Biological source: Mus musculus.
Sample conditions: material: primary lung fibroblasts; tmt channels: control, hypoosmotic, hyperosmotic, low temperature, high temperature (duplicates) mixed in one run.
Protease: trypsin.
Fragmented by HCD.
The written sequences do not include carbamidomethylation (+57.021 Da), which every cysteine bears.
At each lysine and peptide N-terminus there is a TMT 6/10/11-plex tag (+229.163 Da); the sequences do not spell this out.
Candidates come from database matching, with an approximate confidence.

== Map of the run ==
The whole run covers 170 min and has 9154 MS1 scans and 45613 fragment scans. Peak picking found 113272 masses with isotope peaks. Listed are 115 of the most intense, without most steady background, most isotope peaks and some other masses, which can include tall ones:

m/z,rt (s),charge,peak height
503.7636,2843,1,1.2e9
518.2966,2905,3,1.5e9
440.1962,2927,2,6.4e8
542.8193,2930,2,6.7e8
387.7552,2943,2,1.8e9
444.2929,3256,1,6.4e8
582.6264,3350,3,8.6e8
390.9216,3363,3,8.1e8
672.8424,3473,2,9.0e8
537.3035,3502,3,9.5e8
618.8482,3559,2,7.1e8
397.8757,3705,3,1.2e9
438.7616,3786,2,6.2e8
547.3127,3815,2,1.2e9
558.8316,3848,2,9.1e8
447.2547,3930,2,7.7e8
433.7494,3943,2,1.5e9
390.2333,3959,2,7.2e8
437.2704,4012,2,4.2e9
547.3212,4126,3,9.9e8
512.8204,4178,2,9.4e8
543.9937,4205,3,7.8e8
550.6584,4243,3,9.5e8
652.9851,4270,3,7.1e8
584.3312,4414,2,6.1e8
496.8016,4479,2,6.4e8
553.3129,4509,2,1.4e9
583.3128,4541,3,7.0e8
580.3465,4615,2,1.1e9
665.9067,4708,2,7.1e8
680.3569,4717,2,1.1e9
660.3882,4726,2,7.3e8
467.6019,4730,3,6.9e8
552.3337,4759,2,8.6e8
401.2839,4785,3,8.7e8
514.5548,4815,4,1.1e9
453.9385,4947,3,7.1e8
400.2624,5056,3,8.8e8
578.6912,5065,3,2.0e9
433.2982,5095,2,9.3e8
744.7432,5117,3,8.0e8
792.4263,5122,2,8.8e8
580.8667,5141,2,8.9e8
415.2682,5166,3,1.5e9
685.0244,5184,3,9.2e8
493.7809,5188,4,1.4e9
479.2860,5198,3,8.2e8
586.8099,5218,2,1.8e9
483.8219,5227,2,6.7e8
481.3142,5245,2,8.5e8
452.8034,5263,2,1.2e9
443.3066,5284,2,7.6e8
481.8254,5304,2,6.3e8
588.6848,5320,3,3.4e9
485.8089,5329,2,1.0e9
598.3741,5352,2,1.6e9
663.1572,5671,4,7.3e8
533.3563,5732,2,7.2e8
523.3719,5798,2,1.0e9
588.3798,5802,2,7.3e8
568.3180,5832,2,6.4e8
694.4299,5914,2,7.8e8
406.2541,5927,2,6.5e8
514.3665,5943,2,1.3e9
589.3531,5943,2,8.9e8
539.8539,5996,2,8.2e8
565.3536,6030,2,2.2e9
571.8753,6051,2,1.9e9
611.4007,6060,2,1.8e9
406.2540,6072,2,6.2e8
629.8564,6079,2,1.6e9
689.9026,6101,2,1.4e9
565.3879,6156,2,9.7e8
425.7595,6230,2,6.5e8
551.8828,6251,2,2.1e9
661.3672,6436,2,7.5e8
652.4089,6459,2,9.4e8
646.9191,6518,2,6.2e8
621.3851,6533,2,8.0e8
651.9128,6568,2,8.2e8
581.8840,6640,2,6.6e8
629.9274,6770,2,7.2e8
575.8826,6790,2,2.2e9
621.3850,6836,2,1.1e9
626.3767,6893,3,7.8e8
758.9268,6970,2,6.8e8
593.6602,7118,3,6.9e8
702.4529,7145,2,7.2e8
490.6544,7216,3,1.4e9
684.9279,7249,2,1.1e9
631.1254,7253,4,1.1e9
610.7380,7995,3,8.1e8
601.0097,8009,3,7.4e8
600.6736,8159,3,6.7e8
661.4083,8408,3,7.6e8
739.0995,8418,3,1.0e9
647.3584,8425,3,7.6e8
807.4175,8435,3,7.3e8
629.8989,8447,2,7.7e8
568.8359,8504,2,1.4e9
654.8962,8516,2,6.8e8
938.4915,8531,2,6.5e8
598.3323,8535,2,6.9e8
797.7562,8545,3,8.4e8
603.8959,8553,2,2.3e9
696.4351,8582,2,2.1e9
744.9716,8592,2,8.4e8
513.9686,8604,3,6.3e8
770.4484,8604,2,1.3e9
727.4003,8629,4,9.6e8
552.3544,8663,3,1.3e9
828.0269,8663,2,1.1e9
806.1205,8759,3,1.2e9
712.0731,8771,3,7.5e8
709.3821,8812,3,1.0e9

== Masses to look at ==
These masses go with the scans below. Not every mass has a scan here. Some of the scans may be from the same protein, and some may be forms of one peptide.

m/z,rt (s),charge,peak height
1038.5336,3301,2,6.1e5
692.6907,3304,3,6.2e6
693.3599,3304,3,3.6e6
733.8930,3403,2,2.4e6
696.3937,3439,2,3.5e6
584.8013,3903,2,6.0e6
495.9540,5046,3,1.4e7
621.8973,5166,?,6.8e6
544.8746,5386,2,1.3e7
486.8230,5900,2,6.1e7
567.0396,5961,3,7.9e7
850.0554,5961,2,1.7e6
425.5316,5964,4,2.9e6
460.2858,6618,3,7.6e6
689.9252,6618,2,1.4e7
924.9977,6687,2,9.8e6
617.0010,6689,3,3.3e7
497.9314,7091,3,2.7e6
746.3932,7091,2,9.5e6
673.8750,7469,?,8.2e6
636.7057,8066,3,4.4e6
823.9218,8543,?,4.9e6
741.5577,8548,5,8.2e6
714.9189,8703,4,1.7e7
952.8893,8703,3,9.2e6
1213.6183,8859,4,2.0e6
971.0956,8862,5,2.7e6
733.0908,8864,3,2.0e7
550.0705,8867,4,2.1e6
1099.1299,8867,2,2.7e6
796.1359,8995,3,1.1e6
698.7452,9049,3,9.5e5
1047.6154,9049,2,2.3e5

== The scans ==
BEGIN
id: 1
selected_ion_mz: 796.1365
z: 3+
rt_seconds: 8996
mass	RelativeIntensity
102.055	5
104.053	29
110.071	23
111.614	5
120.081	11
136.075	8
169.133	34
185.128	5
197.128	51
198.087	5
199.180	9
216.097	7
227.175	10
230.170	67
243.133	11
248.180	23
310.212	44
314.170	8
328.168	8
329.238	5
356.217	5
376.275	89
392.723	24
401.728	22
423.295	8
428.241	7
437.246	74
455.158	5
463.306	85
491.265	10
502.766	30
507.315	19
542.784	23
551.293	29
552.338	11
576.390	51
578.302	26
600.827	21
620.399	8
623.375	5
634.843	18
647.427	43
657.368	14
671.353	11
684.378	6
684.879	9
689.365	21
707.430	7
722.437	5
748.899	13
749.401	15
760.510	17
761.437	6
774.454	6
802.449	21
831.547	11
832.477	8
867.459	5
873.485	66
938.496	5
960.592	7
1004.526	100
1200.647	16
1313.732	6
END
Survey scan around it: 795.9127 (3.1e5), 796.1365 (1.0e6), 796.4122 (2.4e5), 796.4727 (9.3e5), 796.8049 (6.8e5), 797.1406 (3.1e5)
Plausible peptides: {"SSSPTIAMPVLLEALALSK": "confident"}
Source protein: Anaphase-promoting complex subunit 5 (Anapc5, Q8BTZ4)
Peak annotations: y(1) 376.275; y(2) 463.306; y(3) 576.390; y(4) 647.427; y(5) 760.510; y(6) 831.547; y(7) 960.592; b(3) 491.265; b(5) 689.365; b(6) 802.449; b(7) 873.485; b(8) 1004.526; b(10) 1200.647; b(11) 1313.732; b(5)-H2O 671.353; a(6) 774.454; internal-PV-CO 169.133; internal-IA 185.128; internal-PV 197.128; internal-LL-CO 199.180; internal-LL 227.175; internal-LE 243.133; internal-PVL 310.212; internal-LEA 314.170; internal-MPV 328.168; internal-LLE 356.217; internal-PVLL 423.295; internal-PVLLE 552.338; internal-PVLLEA 623.375; imm. E 102.055; imm. M 104.053; whole tag 230.170

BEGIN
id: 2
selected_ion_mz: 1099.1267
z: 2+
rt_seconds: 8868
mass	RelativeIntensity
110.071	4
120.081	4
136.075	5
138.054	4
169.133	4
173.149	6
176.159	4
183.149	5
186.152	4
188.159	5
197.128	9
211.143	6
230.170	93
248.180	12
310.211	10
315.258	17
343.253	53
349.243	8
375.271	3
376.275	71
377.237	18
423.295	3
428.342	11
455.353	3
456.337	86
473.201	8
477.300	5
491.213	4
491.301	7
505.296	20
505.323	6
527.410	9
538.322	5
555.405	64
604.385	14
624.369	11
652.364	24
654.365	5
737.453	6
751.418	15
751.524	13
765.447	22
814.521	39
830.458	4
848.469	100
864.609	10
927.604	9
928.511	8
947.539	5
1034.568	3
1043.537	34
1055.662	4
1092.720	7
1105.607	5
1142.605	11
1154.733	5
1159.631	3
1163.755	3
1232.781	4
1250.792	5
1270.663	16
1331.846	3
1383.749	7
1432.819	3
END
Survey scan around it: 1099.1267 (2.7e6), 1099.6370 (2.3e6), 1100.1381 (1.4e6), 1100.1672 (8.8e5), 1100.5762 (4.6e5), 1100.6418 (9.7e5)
Plausible peptides: {"FQFLYDVQLPIVEK": "fairly confident"}
Source protein: Monofunctional C1-tetrahydrofolate synthase, mitochondrial (Mthfd1l, Q3V3R1)
Peak annotations: y(1) 376.275; y(3) 604.385; y(5) 814.521; y(6) 927.604; y(7) 1055.662; y(8) 1154.733; y(10) 1432.819; b(1) 377.237; b(2) 505.296; b(3) 652.364; b(4) 765.447; b(5) 928.511; b(6) 1043.537; b(7) 1142.605; b(8) 1270.663; b(9) 1383.749; a(1) 349.243; a(2) 477.300; a(3) 624.369; a(4) 737.453; internal-PIV 310.211; internal-LPIV 423.295; imm. F 120.081; imm. Y 136.075; whole tag 230.170

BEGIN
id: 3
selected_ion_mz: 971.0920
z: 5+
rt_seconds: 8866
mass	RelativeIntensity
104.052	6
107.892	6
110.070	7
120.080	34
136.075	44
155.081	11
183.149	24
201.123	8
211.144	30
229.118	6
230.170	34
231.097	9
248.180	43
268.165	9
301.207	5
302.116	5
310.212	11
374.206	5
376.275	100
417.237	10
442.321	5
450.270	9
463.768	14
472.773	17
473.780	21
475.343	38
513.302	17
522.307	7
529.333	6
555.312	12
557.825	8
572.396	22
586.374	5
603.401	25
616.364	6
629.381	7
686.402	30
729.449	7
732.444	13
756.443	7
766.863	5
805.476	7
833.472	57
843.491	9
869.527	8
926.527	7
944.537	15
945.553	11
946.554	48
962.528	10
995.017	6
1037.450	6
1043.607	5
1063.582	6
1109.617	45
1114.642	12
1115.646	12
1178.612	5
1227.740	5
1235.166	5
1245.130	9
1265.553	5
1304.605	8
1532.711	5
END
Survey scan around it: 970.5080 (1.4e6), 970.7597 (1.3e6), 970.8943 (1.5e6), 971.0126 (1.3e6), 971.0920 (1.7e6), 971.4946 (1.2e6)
Plausible peptides: {"ASIGAGFIYPLVGTMSTMPGLPTRPCFYDIDLDTETEQVK selected as M+2": "fairly confident"}
Source protein: Monofunctional C1-tetrahydrofolate synthase, mitochondrial (Mthfd1l, Q3V3R1)
Peak annotations: y(1) 376.275; y(2) 475.343; y(3) 603.401; y(4) 732.444; y(6) 962.528; y(7) 1063.582; y(8) 1178.612; b(1) 301.207; b(5) 629.381; b(6) 686.402; b(7) 833.472; b(8) 946.554; b(9) 1109.617; y(3)-NH3 586.374; a(7) 805.476; internal-PG 155.081; internal-PL-CO 183.149; internal-SI 201.123; internal-PL 211.144; internal-DI 229.118; internal-TE 231.097; internal-PGL 268.165; internal-PLV 310.212; internal-IYP 374.206; imm. M 104.052; imm. F 120.080; imm. Y 136.075; whole tag 230.170

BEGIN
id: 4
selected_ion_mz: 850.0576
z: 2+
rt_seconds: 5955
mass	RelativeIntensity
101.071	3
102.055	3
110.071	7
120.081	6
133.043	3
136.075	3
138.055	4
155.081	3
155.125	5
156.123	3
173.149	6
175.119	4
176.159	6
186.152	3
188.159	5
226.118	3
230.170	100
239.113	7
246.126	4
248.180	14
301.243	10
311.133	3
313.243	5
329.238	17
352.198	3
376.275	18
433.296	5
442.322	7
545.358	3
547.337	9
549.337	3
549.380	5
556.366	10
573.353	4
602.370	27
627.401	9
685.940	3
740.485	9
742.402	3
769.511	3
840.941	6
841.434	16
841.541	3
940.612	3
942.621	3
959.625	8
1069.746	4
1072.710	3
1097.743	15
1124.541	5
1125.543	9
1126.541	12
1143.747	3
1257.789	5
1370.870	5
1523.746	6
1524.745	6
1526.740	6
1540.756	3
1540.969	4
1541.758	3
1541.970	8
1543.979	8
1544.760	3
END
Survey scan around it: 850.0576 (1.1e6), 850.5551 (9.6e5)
Plausible peptides: {"VLNALKPEK": "confident"}
Source protein: Monofunctional C1-tetrahydrofolate synthase, mitochondrial (Mthfd1l, Q3V3R1)
Peak annotations: y(1) 376.275; y(3) 602.370; y(4) 959.625; y(5) 1072.710; y(6) 1143.747; y(7) 1257.789; y(8) 1370.870; y(8) 2+ 685.940; b(1) 329.238; b(2) 442.322; b(3) 556.366; b(4) 627.401; b(5) 740.485; b(6) 1097.743; b(6) 2+ 549.380; a(1) 301.243; a(6) 1069.746; parent-NH3 2+ 841.541; imm. E 102.055; whole tag 230.170

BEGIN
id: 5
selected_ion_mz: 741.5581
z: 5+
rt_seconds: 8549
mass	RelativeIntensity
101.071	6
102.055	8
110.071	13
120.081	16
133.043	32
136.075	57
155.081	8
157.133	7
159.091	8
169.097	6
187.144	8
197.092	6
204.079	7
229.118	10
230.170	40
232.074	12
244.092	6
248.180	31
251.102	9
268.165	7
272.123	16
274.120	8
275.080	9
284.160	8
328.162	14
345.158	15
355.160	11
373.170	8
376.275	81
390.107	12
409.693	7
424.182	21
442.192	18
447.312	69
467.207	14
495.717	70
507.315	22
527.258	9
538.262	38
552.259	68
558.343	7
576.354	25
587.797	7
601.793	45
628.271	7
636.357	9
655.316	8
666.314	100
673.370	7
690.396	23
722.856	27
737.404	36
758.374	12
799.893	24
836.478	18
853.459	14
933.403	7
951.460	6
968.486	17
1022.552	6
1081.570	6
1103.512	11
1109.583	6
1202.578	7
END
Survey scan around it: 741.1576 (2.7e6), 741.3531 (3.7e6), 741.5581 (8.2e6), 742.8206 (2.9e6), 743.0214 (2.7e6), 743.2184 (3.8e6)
Plausible peptides: {"CHQYDGLVELATICALCNDSALDYNEAK selected as M+2": "fairly confident"}
Source protein: Sarcoplasmic/endoplasmic reticulum calcium ATPase 2 (Atp2a2, O55143)
Peak annotations: y(1) 376.275; y(2) 447.312; y(3) 576.354; y(4) 690.396; y(5) 853.459; y(6) 968.486; y(7) 1081.570; b(2) 527.258; b(3) 655.316; b(3) 2+ 328.162; b(4) 2+ 409.693; b(5) 933.403; b(5) 2+ 467.207; b(6) 2+ 495.717; b(7) 1103.512; b(7) 2+ 552.259; b(8) 1202.578; b(8) 2+ 601.793; b(9) 2+ 666.314; b(10) 2+ 722.856; b(11) 2+ 758.374; y(3)-H2O 558.343; y(4)-NH3 673.370; y(6)-NH3 951.460; b(12)-H2O 2+ 799.893; internal-CA-CO 204.079; internal-VE 229.118; internal-CA 232.074; internal-NE 244.092; internal-IC 274.120; internal-CN 275.080; internal-ICA 345.158; internal-CND 390.107; imm. Q 101.071; imm. E 102.055; imm. H 110.071; imm. C(cam) 133.043; imm. Y 136.075; whole tag 230.170

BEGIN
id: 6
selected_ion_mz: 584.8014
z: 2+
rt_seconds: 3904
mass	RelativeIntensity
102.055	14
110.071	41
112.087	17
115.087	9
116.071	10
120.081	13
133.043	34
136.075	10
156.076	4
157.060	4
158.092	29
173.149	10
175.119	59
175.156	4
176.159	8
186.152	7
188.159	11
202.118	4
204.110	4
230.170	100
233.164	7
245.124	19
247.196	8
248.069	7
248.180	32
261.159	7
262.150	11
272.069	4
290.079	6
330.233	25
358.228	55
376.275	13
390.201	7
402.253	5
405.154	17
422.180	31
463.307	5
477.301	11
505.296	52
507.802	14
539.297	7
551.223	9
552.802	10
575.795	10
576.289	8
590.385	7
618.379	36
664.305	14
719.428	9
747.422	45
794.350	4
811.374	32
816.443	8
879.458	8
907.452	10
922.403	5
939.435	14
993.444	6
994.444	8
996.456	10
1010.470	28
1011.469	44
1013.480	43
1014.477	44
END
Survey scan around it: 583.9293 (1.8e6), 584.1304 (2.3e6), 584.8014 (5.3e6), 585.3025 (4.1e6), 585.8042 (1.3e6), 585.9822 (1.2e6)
Plausible peptides: {"QFLECSR": "confident"}
Source protein: Importin-11 (Ipo11, Q8K2V6)
Peak annotations: y(1) 175.119; y(2) 262.150; y(3) 422.180; y(4) 551.223; y(5) 664.305; y(6) 811.374; b(1) 358.228; b(2) 505.296; b(3) 618.379; b(4) 747.422; b(5) 907.452; y(1)-NH3 158.092; y(2)-NH3 245.124; y(3)-NH3 405.154; y(6)-NH3 794.350; a(1) 330.233; a(2) 477.301; a(3) 590.385; a(4) 719.428; a(5) 879.458; parent-H2O 2+ 575.795; parent-NH3 2+ 576.289; internal-FL-CO 233.164; internal-CS 248.069; internal-FL 261.159; internal-EC-H2O 272.069; internal-EC 290.079; internal-FLE 390.201; imm. E 102.055; imm. R-NH3 112.087; imm. F 120.081; imm. C(cam) 133.043; whole tag 230.170

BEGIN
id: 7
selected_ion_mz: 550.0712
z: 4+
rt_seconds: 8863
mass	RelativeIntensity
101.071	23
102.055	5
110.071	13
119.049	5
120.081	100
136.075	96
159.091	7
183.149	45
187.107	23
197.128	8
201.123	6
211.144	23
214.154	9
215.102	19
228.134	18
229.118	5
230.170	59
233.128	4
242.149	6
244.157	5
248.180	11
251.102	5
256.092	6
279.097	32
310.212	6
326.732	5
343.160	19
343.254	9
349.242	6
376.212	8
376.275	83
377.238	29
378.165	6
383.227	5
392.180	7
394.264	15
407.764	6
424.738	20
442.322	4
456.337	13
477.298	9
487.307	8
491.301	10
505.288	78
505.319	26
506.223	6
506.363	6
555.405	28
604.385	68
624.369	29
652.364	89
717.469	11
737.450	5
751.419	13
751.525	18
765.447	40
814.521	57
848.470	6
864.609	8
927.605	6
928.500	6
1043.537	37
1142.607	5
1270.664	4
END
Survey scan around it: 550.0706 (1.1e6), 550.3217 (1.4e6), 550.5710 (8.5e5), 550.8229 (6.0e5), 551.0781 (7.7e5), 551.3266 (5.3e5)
The same neutral mass as scan 2, in a different charge state and at about the same time. Recurring here: that scan's b(4), b(6), b(7), b(8), y(1), y(3), y(5) and y(6).
Plausible peptides: {"FQFLYDVQLPIVEK": "confident"}
Source protein: Monofunctional C1-tetrahydrofolate synthase, mitochondrial (Mthfd1l, Q3V3R1)
Peak annotations: y(1) 376.275; y(2) 505.319; y(3) 604.385; y(4) 717.469; y(5) 814.521; y(5) 2+ 407.764; y(6) 927.605; b(1) 377.238; b(3) 652.364; b(4) 765.447; b(6) 1043.537; b(7) 1142.607; b(8) 1270.664; y(2)-H2O 487.307; y(2)-H2O 2+ 244.157; a(1) 349.242; a(2) 477.298; a(3) 624.369; a(4) 737.450; internal-LP-CO 183.149; internal-DV-CO 187.107; internal-VE-CO 201.123; internal-LP 211.144; internal-QL-CO 214.154; internal-DV 215.102; internal-VQ 228.134; internal-VE 229.118; internal-QL 242.149; internal-YD-CO 251.102; internal-YD 279.097; internal-PIV 310.212; internal-DVQ 343.160; internal-YDV 378.165; internal-LYD 392.180; internal-YDVQ 506.223; imm. Q 101.071; imm. E 102.055; imm. F 120.081; imm. Y 136.075; whole tag 230.170

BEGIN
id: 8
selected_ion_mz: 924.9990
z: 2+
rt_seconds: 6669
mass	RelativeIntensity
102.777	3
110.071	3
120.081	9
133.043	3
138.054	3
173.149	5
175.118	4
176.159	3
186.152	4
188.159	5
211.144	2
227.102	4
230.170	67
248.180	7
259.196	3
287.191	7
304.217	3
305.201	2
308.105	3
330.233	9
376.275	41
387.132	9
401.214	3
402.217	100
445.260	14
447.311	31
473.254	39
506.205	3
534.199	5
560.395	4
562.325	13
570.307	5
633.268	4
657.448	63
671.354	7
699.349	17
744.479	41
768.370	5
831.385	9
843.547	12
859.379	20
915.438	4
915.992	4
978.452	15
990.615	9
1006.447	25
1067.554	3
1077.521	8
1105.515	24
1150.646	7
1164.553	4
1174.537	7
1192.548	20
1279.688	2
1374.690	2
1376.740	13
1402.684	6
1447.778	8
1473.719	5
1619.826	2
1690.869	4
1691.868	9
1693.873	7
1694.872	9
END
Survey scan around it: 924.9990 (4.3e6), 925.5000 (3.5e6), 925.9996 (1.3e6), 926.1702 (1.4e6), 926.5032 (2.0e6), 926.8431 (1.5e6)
Plausible peptides: {"GDAPECFVSPLAK": "confident"}
Source protein: Monofunctional C1-tetrahydrofolate synthase, mitochondrial (Mthfd1l, Q3V3R1)
Peak annotations: y(1) 376.275; y(2) 447.311; y(3) 560.395; y(4) 657.448; y(5) 744.479; y(6) 843.547; y(7) 990.615; y(8) 1150.646; y(9) 1279.688; y(10) 1376.740; y(11) 1447.778; b(1) 287.191; b(2) 402.217; b(3) 473.254; b(4) 570.307; b(5) 699.349; b(6) 859.379; b(7) 1006.447; b(8) 1105.515; b(9) 1192.548; b(11) 1402.684; b(12) 1473.719; b(9)-H2O 1174.537; a(1) 259.196; a(3) 445.260; a(5) 671.354; a(6) 831.385; a(7) 978.452; a(8) 1077.521; a(9) 1164.553; a(11) 1374.690; parent-H2O 2+ 915.992; internal-PL 211.144; internal-PE 227.102; internal-CF 308.105; internal-PEC 387.132; internal-PECF 534.199; internal-PECFV 633.268; imm. F 120.081; imm. C(cam) 133.043; whole tag 230.170

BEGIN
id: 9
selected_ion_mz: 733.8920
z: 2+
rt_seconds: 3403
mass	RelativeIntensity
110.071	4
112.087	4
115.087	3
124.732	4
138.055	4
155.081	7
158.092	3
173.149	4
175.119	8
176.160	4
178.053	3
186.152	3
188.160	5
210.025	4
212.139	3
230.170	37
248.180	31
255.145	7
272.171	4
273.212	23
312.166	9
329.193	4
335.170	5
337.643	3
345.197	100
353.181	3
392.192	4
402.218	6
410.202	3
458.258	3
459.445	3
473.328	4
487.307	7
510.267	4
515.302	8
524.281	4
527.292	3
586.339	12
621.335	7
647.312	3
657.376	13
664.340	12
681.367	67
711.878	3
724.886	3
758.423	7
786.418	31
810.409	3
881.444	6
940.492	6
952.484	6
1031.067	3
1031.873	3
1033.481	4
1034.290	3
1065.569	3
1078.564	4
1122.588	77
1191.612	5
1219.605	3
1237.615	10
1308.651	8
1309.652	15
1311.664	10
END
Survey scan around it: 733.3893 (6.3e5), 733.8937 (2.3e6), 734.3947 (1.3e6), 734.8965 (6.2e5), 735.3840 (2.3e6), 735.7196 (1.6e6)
Plausible peptides: {"N(+0.98)GLAAEPGPTGPR": "confident"}
Source protein: Sphingosine-1-phosphate phosphatase 1 (Sgpp1, Q9JI99)
Peak annotations: y(1) 175.119; y(2) 272.171; y(3) 329.193; y(5) 527.292; y(7) 681.367; y(8) 810.409; y(9) 881.444; y(10) 952.484; y(11) 1065.569; y(12) 1122.588; b(1) 345.197; b(2) 402.218; b(3) 515.302; b(4) 586.339; b(5) 657.376; b(6) 786.418; b(8) 940.492; y(1)-NH3 158.092; y(2)-NH3 255.145; y(3)-NH3 312.166; y(5)-NH3 510.267; y(7)-NH3 664.340; y(11)-H2O 2+ 524.281; a(3) 487.307; a(6) 758.423; parent-H2O 2+ 724.886; internal-PG 155.081; internal-PGPT 353.181; internal-PGPTG 410.202; imm. R-NH3 112.087; whole tag 230.170

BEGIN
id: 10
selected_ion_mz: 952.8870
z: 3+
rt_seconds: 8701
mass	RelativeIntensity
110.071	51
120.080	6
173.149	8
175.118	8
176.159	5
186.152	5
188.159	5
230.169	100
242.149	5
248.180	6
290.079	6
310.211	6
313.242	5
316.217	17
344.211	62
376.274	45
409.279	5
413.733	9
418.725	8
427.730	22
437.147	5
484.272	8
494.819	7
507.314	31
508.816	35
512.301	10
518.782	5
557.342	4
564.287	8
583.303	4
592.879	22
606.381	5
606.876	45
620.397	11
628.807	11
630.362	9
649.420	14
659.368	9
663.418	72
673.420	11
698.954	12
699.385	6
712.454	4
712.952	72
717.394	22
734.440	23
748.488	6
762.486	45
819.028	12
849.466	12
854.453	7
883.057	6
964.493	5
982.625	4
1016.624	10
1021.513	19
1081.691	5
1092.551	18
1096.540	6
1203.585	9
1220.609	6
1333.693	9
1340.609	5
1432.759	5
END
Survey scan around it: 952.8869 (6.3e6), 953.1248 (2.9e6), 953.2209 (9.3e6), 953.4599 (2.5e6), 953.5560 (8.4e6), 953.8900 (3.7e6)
Plausible peptides: {"NPAFKPVLVVIQAGDDNLMK": "confident"}
Source protein: Monofunctional C1-tetrahydrofolate synthase, mitochondrial (Mthfd1l, Q3V3R1)
Peak annotations: y(1) 376.274; y(2) 507.314; y(3) 620.397; y(4) 734.440; y(5) 849.466; y(6) 964.493; y(7) 1021.513; y(8) 1092.551; y(9) 1220.609; y(10) 1333.693; y(11) 1432.759; b(1) 344.211; b(3) 512.301; b(4) 659.368; b(5) 1016.624; b(5) 2+ 508.816; b(6) 2+ 557.342; b(7) 2+ 606.876; b(8) 2+ 663.418; b(9) 2+ 712.952; b(10) 2+ 762.486; b(11) 2+ 819.028; b(12) 2+ 883.057; y(9)-NH3 1203.585; a(1) 316.217; internal-IQ 242.149; internal-PVL 310.211; internal-PVLV 409.279; internal-PAFK 673.420; imm. F 120.080; whole tag 230.169

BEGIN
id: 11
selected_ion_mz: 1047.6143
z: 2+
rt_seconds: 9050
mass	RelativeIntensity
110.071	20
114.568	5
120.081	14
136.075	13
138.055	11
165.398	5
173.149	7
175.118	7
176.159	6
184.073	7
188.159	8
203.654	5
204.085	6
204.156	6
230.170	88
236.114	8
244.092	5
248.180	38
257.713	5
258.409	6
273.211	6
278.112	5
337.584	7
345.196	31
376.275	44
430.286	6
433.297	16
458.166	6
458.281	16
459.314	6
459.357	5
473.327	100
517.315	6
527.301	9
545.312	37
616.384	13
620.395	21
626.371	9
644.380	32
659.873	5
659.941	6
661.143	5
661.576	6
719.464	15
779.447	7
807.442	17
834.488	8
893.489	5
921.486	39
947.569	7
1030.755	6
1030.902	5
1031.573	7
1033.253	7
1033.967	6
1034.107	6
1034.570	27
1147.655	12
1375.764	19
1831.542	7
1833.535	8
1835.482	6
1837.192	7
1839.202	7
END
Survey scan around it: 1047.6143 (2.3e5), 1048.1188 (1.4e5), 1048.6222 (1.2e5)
Plausible peptides: {"DLSVYNLLLDVFPK": "confident"}
Source protein: Evolutionarily conserved signaling intermediate in Toll pathway, mitochondrial (Ecsit, Q9QZH6)
Peak annotations: y(1) 376.275; y(2) 473.327; y(3) 620.395; y(4) 719.464; y(5) 834.488; y(6) 947.569; b(1) 345.196; b(2) 458.281; b(3) 545.312; b(4) 644.380; b(5) 807.442; b(6) 921.486; b(7) 1034.570; b(8) 1147.655; b(10) 1375.764; b(3)-H2O 527.301; b(4)-H2O 626.371; a(2) 430.286; a(3) 517.315; a(4) 616.384; a(5) 779.447; a(6) 893.489; internal-YN 278.112; imm. F 120.081; imm. Y 136.075; whole tag 230.170

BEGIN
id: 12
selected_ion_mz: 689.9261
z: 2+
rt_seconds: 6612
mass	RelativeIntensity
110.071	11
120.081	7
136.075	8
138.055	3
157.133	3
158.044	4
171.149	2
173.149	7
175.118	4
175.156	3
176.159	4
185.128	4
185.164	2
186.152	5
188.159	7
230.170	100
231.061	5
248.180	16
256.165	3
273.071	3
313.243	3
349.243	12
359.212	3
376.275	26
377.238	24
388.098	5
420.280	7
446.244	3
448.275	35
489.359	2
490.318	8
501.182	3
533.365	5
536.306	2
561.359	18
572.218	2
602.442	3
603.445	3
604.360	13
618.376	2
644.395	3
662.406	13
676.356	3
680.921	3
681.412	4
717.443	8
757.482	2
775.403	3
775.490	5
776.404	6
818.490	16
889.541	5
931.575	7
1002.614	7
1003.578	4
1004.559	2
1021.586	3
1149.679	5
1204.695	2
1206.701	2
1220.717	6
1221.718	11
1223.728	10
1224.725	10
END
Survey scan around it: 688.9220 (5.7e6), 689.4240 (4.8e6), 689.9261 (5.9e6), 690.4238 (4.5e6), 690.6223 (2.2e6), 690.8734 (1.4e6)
Plausible peptides: {"FAITLNNK": "confident"}
Source protein: F-box only protein 7 (Fbxo7, Q3U7U3)
Peak annotations: y(1) 376.275; y(2) 490.318; y(3) 604.360; y(4) 717.443; y(5) 818.490; y(6) 931.575; y(7) 1002.614; b(1) 377.238; b(2) 448.275; b(3) 561.359; b(4) 662.406; b(5) 775.490; b(6) 889.541; b(7) 1003.578; b(4)-H2O 644.395; b(5)-H2O 757.482; a(1) 349.243; a(2) 420.280; a(3) 533.365; parent-H2O 2+ 680.921; parent-NH3 2+ 681.412; internal-AI-CO 157.133; internal-AI 185.128; imm. F 120.081; whole tag 230.170

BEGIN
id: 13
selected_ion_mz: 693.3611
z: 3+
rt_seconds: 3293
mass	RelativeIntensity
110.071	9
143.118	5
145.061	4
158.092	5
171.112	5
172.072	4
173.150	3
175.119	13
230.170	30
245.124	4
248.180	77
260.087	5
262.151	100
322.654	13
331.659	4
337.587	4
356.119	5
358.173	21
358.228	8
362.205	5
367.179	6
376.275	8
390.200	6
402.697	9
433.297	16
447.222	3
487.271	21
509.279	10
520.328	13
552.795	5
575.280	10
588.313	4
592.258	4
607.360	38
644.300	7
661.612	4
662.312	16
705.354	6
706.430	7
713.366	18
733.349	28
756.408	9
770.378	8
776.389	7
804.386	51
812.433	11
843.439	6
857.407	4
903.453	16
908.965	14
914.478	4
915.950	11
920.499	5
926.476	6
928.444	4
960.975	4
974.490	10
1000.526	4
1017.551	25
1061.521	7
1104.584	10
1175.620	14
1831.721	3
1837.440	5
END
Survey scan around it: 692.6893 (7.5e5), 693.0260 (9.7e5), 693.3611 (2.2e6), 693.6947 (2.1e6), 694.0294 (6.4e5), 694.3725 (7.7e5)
Plausible peptides: {"QEPEVNGGSGDAVSSGK selected as M+2": "confident"}
Source protein: Nuclear autoantigenic sperm protein (Nasp, Q99MD9)
Peak annotations: y(1) 376.275; y(2) 433.297; y(3) 520.328; y(4) 607.360; y(5) 706.430; b(1) 358.228; b(2) 487.271; b(4) 713.366; b(5) 812.433; b(6) 926.476; whole tag 230.170

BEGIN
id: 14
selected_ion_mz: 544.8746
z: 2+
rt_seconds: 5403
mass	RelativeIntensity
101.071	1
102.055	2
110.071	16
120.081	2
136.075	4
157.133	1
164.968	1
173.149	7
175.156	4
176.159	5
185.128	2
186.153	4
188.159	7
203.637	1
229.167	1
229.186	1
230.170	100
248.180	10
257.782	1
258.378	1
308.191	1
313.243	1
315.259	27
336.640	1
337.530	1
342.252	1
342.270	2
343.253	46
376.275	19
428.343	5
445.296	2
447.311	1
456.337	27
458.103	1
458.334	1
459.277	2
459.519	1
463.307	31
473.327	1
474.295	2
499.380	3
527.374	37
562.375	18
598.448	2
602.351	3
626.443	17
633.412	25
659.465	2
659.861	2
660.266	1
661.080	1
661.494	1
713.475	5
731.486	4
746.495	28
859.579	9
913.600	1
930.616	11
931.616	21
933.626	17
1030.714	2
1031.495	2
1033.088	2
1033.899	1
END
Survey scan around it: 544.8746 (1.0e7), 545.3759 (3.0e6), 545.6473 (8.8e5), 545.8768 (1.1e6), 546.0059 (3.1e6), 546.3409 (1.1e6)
Plausible peptides: not identified

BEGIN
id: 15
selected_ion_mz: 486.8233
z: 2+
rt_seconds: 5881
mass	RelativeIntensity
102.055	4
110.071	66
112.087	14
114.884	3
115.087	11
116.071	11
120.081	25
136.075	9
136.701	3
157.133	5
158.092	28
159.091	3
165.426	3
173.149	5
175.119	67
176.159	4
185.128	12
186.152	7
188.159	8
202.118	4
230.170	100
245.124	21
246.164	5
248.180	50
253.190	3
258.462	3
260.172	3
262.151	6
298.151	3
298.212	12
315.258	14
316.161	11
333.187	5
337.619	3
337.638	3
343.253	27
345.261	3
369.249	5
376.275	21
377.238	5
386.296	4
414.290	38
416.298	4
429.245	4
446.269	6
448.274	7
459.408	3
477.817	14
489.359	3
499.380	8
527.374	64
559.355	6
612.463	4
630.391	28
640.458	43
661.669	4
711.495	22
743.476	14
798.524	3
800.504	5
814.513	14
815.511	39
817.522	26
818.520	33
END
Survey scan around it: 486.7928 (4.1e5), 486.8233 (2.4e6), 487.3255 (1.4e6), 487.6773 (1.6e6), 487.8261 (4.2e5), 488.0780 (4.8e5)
Plausible peptides: {"LALLASR": "confident"}
Source protein: Sphingosine-1-phosphate phosphatase 1 (Sgpp1, Q9JI99)
Peak annotations: y(1) 175.119; y(2) 262.151; y(3) 333.187; y(4) 446.269; y(5) 559.355; y(6) 630.391; b(1) 343.253; b(2) 414.290; b(3) 527.374; b(4) 640.458; b(5) 711.495; b(6) 798.524; y(1)-NH3 158.092; y(2)-NH3 245.124; y(3)-NH3 316.161; y(4)-NH3 429.245; a(1) 315.258; a(2) 386.296; a(3) 499.380; a(4) 612.463; parent-H2O 2+ 477.817; internal-AL-CO 157.133; internal-AL 185.128; internal-ALL 298.212; internal-ALLA 369.249; imm. R-NH3 112.087; whole tag 230.170

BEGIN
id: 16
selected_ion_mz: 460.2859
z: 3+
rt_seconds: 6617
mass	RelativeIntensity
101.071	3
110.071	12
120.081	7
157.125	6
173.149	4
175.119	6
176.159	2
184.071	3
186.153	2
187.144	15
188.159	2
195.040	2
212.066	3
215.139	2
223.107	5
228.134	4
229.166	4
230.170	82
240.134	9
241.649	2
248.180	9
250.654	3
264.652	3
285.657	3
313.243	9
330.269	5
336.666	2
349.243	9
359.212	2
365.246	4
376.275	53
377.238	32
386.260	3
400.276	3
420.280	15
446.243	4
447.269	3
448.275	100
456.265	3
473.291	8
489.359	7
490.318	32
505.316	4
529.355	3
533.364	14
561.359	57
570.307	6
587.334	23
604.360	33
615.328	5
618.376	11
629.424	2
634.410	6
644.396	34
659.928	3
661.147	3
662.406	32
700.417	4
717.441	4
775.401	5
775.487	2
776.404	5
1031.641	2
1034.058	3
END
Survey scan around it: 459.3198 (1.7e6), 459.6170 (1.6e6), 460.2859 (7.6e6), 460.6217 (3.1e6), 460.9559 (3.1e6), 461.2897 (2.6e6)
The same neutral mass as scan 12, at another charge and at about the same time. Shared peaks include that scan's b(2), b(3), b(4), b(5), y(1), y(2), y(3) and y(4).
Plausible peptides: {"FAITLNNK": "confident"}
Source protein: F-box only protein 7 (Fbxo7, Q3U7U3)
Peak annotations: y(1) 376.275; y(2) 490.318; y(3) 604.360; y(4) 717.441; b(1) 377.238; b(2) 448.275; b(3) 561.359; b(4) 662.406; b(5) 775.487; y(2)-NH3 473.291; y(3)-NH3 587.334; y(4)-NH3 700.417; b(4)-H2O 644.396; a(1) 349.243; a(2) 420.280; a(3) 533.364; a(4) 634.410; internal-IT-CO 187.144; internal-IT 215.139; internal-LN 228.134; imm. F 120.081; whole tag 230.170

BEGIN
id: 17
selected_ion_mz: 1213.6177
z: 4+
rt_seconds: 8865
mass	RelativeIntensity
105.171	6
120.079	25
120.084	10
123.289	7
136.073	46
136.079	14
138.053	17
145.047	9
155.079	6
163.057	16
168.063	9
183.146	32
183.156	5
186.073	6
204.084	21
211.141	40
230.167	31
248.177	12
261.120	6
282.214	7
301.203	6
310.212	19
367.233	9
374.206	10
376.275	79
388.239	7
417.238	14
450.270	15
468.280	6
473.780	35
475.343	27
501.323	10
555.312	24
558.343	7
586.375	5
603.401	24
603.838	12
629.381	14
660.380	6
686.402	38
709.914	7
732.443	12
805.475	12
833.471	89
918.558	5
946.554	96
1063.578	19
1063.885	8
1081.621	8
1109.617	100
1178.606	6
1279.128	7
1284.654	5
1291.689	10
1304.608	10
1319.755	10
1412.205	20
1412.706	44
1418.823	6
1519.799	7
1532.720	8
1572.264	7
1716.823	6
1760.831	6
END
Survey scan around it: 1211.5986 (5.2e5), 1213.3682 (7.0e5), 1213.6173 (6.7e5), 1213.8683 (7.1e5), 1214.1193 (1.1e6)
Plausible peptides: {"ASIGAGFIYPLVGTMSTMPGLPTRPCFYDIDLDTETEQVK selected as M+2": "confident"}
Source protein: Monofunctional C1-tetrahydrofolate synthase, mitochondrial (Mthfd1l, Q3V3R1)
Peak annotations: y(1) 376.275; y(2) 475.343; y(3) 603.401; y(4) 732.443; y(7) 1063.578; y(8) 1178.606; y(9) 1291.689; y(11) 1519.799; y(22) 2+ 1412.205; b(1) 301.203; b(2) 388.239; b(3) 501.323; b(4) 558.343; b(5) 629.381; b(6) 686.402; b(7) 833.471; b(8) 946.554; b(9) 1109.617; b(11) 1319.755; b(12) 1418.823; y(3)-NH3 586.375; a(7) 805.475; a(8) 918.558; a(9) 1081.621; internal-PLV 310.212; internal-PLVG 367.233; internal-IYP 374.206; internal-PLVGT 468.280; imm. F 120.079; imm. Y 136.073; y(22) 2+ isotope 1412.706

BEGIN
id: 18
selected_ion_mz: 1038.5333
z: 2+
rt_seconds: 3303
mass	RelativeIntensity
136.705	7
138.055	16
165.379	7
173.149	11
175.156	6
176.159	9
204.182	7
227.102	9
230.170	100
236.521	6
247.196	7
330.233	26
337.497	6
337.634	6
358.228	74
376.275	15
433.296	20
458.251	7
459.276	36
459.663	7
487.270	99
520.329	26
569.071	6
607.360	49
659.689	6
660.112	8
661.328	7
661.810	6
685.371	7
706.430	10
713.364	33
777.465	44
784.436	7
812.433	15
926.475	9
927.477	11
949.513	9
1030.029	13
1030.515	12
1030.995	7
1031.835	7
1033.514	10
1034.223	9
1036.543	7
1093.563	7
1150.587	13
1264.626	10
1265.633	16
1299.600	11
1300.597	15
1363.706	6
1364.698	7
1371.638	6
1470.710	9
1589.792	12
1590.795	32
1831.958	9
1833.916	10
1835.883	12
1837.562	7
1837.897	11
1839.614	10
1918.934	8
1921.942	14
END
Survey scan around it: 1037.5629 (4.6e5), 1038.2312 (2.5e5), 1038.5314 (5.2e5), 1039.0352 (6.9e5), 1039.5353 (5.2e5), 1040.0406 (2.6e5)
Plausible peptides: {"QEPEVNGGSGDAVSSGK": "confident"}
Source protein: Nuclear autoantigenic sperm protein (Nasp, Q99MD9)
Peak annotations: y(1) 376.275; y(2) 433.296; y(3) 520.329; y(4) 607.360; y(5) 706.430; y(6) 777.465; y(8) 949.513; y(9) 1036.543; y(10) 1093.563; y(11) 1150.587; y(12) 1264.626; y(13) 1363.706; y(15) 1589.792; b(1) 358.228; b(2) 487.270; b(4) 713.364; b(5) 812.433; b(6) 926.475; b(11) 1299.600; a(1) 330.233; a(2) 459.276; a(4) 685.371; a(5) 784.436; internal-EP 227.102; whole tag 230.170; b(11) isotope 1300.597; y(13) isotope 1364.698

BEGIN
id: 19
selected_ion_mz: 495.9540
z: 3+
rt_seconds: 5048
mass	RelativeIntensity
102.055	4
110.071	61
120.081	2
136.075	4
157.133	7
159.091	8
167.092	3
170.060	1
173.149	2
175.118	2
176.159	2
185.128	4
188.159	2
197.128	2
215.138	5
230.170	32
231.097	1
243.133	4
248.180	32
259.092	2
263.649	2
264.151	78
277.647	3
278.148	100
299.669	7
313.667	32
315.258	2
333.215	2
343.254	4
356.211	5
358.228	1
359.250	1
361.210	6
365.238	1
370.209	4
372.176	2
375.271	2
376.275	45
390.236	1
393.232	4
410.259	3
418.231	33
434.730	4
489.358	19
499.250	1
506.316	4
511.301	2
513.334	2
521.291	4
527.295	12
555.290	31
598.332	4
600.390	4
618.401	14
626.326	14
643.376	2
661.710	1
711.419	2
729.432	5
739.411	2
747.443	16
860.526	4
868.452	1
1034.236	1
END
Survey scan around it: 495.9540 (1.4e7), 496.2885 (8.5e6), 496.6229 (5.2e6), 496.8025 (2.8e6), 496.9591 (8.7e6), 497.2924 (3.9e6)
Plausible peptides: {"MGHALEEIK": "confident"}
Source protein: KH domain-containing, RNA-binding, signal transduction-associated protein 3 (Khdrbs3, Q9R226)
Peak annotations: y(1) 376.275; y(2) 489.358; y(3) 618.401; y(4) 747.443; y(5) 860.526; b(1) 361.210; b(2) 418.231; b(3) 555.290; b(3) 2+ 278.148; b(4) 626.326; b(4) 2+ 313.667; b(5) 739.411; b(5) 2+ 370.209; b(6) 868.452; b(6) 2+ 434.730; b(7) 2+ 499.250; y(1)-NH3 359.250; y(3)-H2O 600.390; y(4)-H2O 729.432; a(1) 333.215; a(2) 390.236; a(3) 527.295; a(4) 598.332; a(5) 711.419; internal-AL-CO 157.133; internal-AL 185.128; internal-LE-CO 215.138; internal-EE-CO 231.097; internal-LE 243.133; internal-EE 259.092; internal-LEE 372.176; imm. E 102.055; imm. H 110.071; whole tag 230.170

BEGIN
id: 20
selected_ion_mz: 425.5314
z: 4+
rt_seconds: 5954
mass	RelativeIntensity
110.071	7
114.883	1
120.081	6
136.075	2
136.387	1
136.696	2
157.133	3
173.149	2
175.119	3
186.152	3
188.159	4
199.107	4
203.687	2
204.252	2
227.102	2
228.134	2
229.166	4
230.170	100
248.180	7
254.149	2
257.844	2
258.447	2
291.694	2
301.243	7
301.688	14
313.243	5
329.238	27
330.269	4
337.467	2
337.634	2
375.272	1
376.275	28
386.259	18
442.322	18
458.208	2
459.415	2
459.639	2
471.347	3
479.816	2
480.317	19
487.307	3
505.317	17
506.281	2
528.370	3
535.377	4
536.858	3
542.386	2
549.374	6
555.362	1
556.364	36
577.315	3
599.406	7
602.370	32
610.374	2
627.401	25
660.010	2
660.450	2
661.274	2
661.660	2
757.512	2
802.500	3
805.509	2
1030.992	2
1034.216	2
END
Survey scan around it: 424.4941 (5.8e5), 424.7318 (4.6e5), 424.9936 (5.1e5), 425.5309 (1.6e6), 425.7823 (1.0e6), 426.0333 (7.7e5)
Same neutral mass as scan 4, in a different charge state and at about the same time. The peaks in common include that scan's b(1), b(2), b(3), b(4), b(6) 2+, y(1) and y(3).
Plausible peptides: {"VLNALKPEK": "confident"}
Source protein: Monofunctional C1-tetrahydrofolate synthase, mitochondrial (Mthfd1l, Q3V3R1)
Peak annotations: y(1) 376.275; y(2) 505.317; y(3) 602.370; y(3) 2+ 301.688; y(4) 2+ 480.317; y(5) 2+ 536.858; b(1) 329.238; b(2) 442.322; b(3) 556.364; b(4) 627.401; b(6) 2+ 549.374; y(2)-H2O 487.307; b(4)-NH3 610.374; a(1) 301.243; a(3) 528.370; a(4) 599.406; internal-PE-CO 199.107; internal-PE 227.102; internal-LN 228.134; internal-LK 471.347; internal-ALK 542.386; whole tag 230.170

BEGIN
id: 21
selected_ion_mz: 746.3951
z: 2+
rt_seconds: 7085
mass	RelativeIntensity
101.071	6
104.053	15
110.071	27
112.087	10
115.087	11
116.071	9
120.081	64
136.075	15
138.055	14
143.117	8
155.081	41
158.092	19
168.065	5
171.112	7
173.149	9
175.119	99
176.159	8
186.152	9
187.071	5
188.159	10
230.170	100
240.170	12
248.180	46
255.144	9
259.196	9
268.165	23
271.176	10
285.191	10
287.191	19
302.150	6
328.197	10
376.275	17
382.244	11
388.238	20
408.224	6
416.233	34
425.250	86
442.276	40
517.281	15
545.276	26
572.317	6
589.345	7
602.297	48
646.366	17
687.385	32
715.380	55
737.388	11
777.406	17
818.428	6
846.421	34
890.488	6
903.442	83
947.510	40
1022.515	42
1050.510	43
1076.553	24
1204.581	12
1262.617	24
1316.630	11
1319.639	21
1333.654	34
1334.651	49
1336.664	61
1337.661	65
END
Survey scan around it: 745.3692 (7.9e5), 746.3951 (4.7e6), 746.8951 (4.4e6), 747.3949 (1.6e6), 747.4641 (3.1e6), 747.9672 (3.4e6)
Plausible peptides: {"GEEGIMGFPGIR": "confident"}
Source protein: Collagen alpha-2(IV) chain (Col4a2, P08122)
Peak annotations: y(1) 175.119; y(4) 442.276; y(5) 589.345; y(6) 646.366; y(7) 777.406; y(8) 890.488; y(9) 947.510; y(10) 1076.553; b(1) 287.191; b(2) 416.233; b(3) 545.276; b(4) 602.297; b(5) 715.380; b(6) 846.421; b(7) 903.442; b(8) 1050.510; b(10) 1204.581; y(1)-NH3 158.092; y(2)-NH3 271.176; y(3)-NH3 328.197; y(4)-NH3 425.250; y(5)-NH3 572.317; a(1) 259.196; a(2) 388.238; a(3) 517.281; a(5) 687.385; a(6) 818.428; a(8) 1022.515; parent-H2O 2+ 737.388; internal-GI-CO 143.117; internal-PG 155.081; internal-GI 171.112; internal-EG 187.071; internal-PGI 268.165; internal-GIM 302.150; imm. M 104.053; imm. R-NH3 112.087; imm. F 120.081; whole tag 230.170

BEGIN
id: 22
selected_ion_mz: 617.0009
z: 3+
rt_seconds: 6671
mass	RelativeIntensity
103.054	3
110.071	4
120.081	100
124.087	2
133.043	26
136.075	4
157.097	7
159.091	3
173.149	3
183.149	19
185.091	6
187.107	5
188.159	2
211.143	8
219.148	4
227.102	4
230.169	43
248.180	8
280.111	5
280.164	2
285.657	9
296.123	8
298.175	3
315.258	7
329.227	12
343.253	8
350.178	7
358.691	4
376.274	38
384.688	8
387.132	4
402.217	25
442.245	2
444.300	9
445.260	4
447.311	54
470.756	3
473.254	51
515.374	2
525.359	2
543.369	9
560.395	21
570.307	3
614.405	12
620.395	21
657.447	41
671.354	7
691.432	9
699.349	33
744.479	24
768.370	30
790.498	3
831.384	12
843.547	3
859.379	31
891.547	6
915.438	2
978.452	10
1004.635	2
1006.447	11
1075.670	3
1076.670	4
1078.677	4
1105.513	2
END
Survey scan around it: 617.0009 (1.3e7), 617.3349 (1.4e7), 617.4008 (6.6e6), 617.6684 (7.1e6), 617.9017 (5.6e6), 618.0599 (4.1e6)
The same neutral mass as scan 8, in a different charge state and at about the same time. The peaks in common include that scan's b(7), b(8), y(1), y(2), y(3), y(4), y(5) and y(6).
Plausible peptides: {"GDAPECFVSPLAK": "confident"}
Source protein: Monofunctional C1-tetrahydrofolate synthase, mitochondrial (Mthfd1l, Q3V3R1)
Peak annotations: y(1) 376.274; y(2) 447.311; y(3) 560.395; y(4) 657.447; y(4) 2+ 329.227; y(5) 744.479; y(6) 843.547; b(2) 402.217; b(3) 473.254; b(4) 570.307; b(5) 699.349; b(6) 859.379; b(7) 1006.447; b(8) 1105.513; y(3)-NH3 543.369; a(3) 445.260; a(5) 671.354; a(6) 831.384; a(7) 978.452; internal-SP-CO 157.097; internal-PL-CO 183.149; internal-SP 185.091; internal-VS 187.107; internal-PL 211.143; internal-PE 227.102; internal-SPL-H2O 280.164; internal-SPL 298.175; internal-PEC 387.132; imm. F 120.081; imm. C(cam) 133.043; whole tag 230.169

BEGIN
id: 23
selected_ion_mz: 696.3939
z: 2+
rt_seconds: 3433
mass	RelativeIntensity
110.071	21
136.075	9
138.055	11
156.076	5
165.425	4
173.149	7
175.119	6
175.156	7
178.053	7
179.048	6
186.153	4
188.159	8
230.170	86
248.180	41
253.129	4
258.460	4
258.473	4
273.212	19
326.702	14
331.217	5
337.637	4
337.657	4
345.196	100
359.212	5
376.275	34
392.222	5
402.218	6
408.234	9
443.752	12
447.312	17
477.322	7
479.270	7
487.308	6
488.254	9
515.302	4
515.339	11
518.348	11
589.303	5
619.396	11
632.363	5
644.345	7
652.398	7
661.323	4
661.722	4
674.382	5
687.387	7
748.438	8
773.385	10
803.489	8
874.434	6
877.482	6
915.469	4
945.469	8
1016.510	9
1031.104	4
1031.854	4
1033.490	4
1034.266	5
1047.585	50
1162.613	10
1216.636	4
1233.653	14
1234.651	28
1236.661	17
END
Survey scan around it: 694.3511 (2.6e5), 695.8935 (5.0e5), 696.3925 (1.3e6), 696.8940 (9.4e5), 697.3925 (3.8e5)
Plausible peptides: {"N(+0.98)GIEETAAK": "confident"}
Source protein: Estradiol 17-beta-dehydrogenase 11 (Hsd17b11, Q9EQ06)
Peak annotations: y(1) 376.275; y(2) 447.312; y(3) 518.348; y(4) 619.396; y(5) 748.438; y(6) 877.482; y(8) 1047.585; b(1) 345.196; b(2) 402.218; b(3) 515.302; b(4) 644.345; b(5) 773.385; b(6) 874.434; b(7) 945.469; b(8) 1016.510; a(3) 487.308; parent-H2O 2+ 687.387; whole tag 230.170

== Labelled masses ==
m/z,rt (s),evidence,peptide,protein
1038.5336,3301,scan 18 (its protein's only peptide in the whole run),QEPEVNGGSGDAVSSGK,Nasp (rests on one peptide)
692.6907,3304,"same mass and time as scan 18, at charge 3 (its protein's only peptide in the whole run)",QEPEVNGGSGDAVSSGK,Nasp (rests on one peptide)
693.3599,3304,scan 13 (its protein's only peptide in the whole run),QEPEVNGGSGDAVSSGK selected as M+2,Nasp (rests on one peptide)
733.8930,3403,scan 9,N(+0.98)GLAAEPGPTGPR,Sgpp1
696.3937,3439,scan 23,N(+0.98)GIEETAAK,Hsd17b11
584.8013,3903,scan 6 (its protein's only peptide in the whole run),QFLECSR,Ipo11 (rests on one peptide)
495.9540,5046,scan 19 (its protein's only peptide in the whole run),MGHALEEIK,Khdrbs3 (rests on one peptide)
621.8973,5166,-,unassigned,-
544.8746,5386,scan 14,unassigned,-
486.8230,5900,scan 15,LALLASR,Sgpp1
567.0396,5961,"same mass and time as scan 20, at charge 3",VLNALKPEK,Mthfd1l
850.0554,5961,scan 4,VLNALKPEK,Mthfd1l
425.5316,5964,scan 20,VLNALKPEK,Mthfd1l
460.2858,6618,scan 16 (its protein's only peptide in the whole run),FAITLNNK,Fbxo7 (rests on one peptide)
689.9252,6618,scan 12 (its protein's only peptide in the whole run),FAITLNNK,Fbxo7 (rests on one peptide)
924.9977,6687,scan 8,GDAPECFVSPLAK,Mthfd1l
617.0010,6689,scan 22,GDAPECFVSPLAK,Mthfd1l
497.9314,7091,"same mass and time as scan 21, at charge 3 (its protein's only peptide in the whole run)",GEEGIMGFPGIR,Col4a2 (rests on one peptide)
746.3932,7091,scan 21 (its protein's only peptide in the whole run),GEEGIMGFPGIR,Col4a2 (rests on one peptide)
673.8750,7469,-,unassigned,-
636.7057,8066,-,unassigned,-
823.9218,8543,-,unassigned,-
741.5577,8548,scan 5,CHQYDGLVELATICALCNDSALDYNEAK selected as M+2,Atp2a2
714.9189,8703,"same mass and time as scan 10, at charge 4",NPAFKPVLVVIQAGDDNLMK,Mthfd1l
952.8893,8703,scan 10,NPAFKPVLVVIQAGDDNLMK,Mthfd1l
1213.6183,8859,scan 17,ASIGAGFIYPLVGTMSTMPGLPTRPCFYDIDLDTETEQVK selected as M+2,Mthfd1l
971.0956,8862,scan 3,ASIGAGFIYPLVGTMSTMPGLPTRPCFYDIDLDTETEQVK selected as M+2,Mthfd1l
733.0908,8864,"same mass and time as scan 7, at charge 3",FQFLYDVQLPIVEK,Mthfd1l
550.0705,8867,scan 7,FQFLYDVQLPIVEK,Mthfd1l
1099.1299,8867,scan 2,FQFLYDVQLPIVEK,Mthfd1l
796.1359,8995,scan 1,SSSPTIAMPVLLEALALSK,Anapc5
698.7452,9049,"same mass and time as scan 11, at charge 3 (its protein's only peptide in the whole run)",DLSVYNLLLDVFPK,Ecsit (rests on one peptide)
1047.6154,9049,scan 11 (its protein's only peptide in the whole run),DLSVYNLLLDVFPK,Ecsit (rests on one peptide)

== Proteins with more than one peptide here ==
- Scans 2, 3, 4, 7, 8, 10, 17, 20 and 22: 5 peptides of Monofunctional C1-tetrahydrofolate synthase, mitochondrial (Mthfd1l, Q3V3R1). These scans cover residues 92-111, 168-176, 192-204, 854-867 and 935-974 of its 977 residues.
- Scans 9 and 15: 2 peptides of Sphingosine-1-phosphate phosphatase 1 (Sgpp1, Q9JI99). These scans cover residues 7-13 and 80-92 of its 430 residues.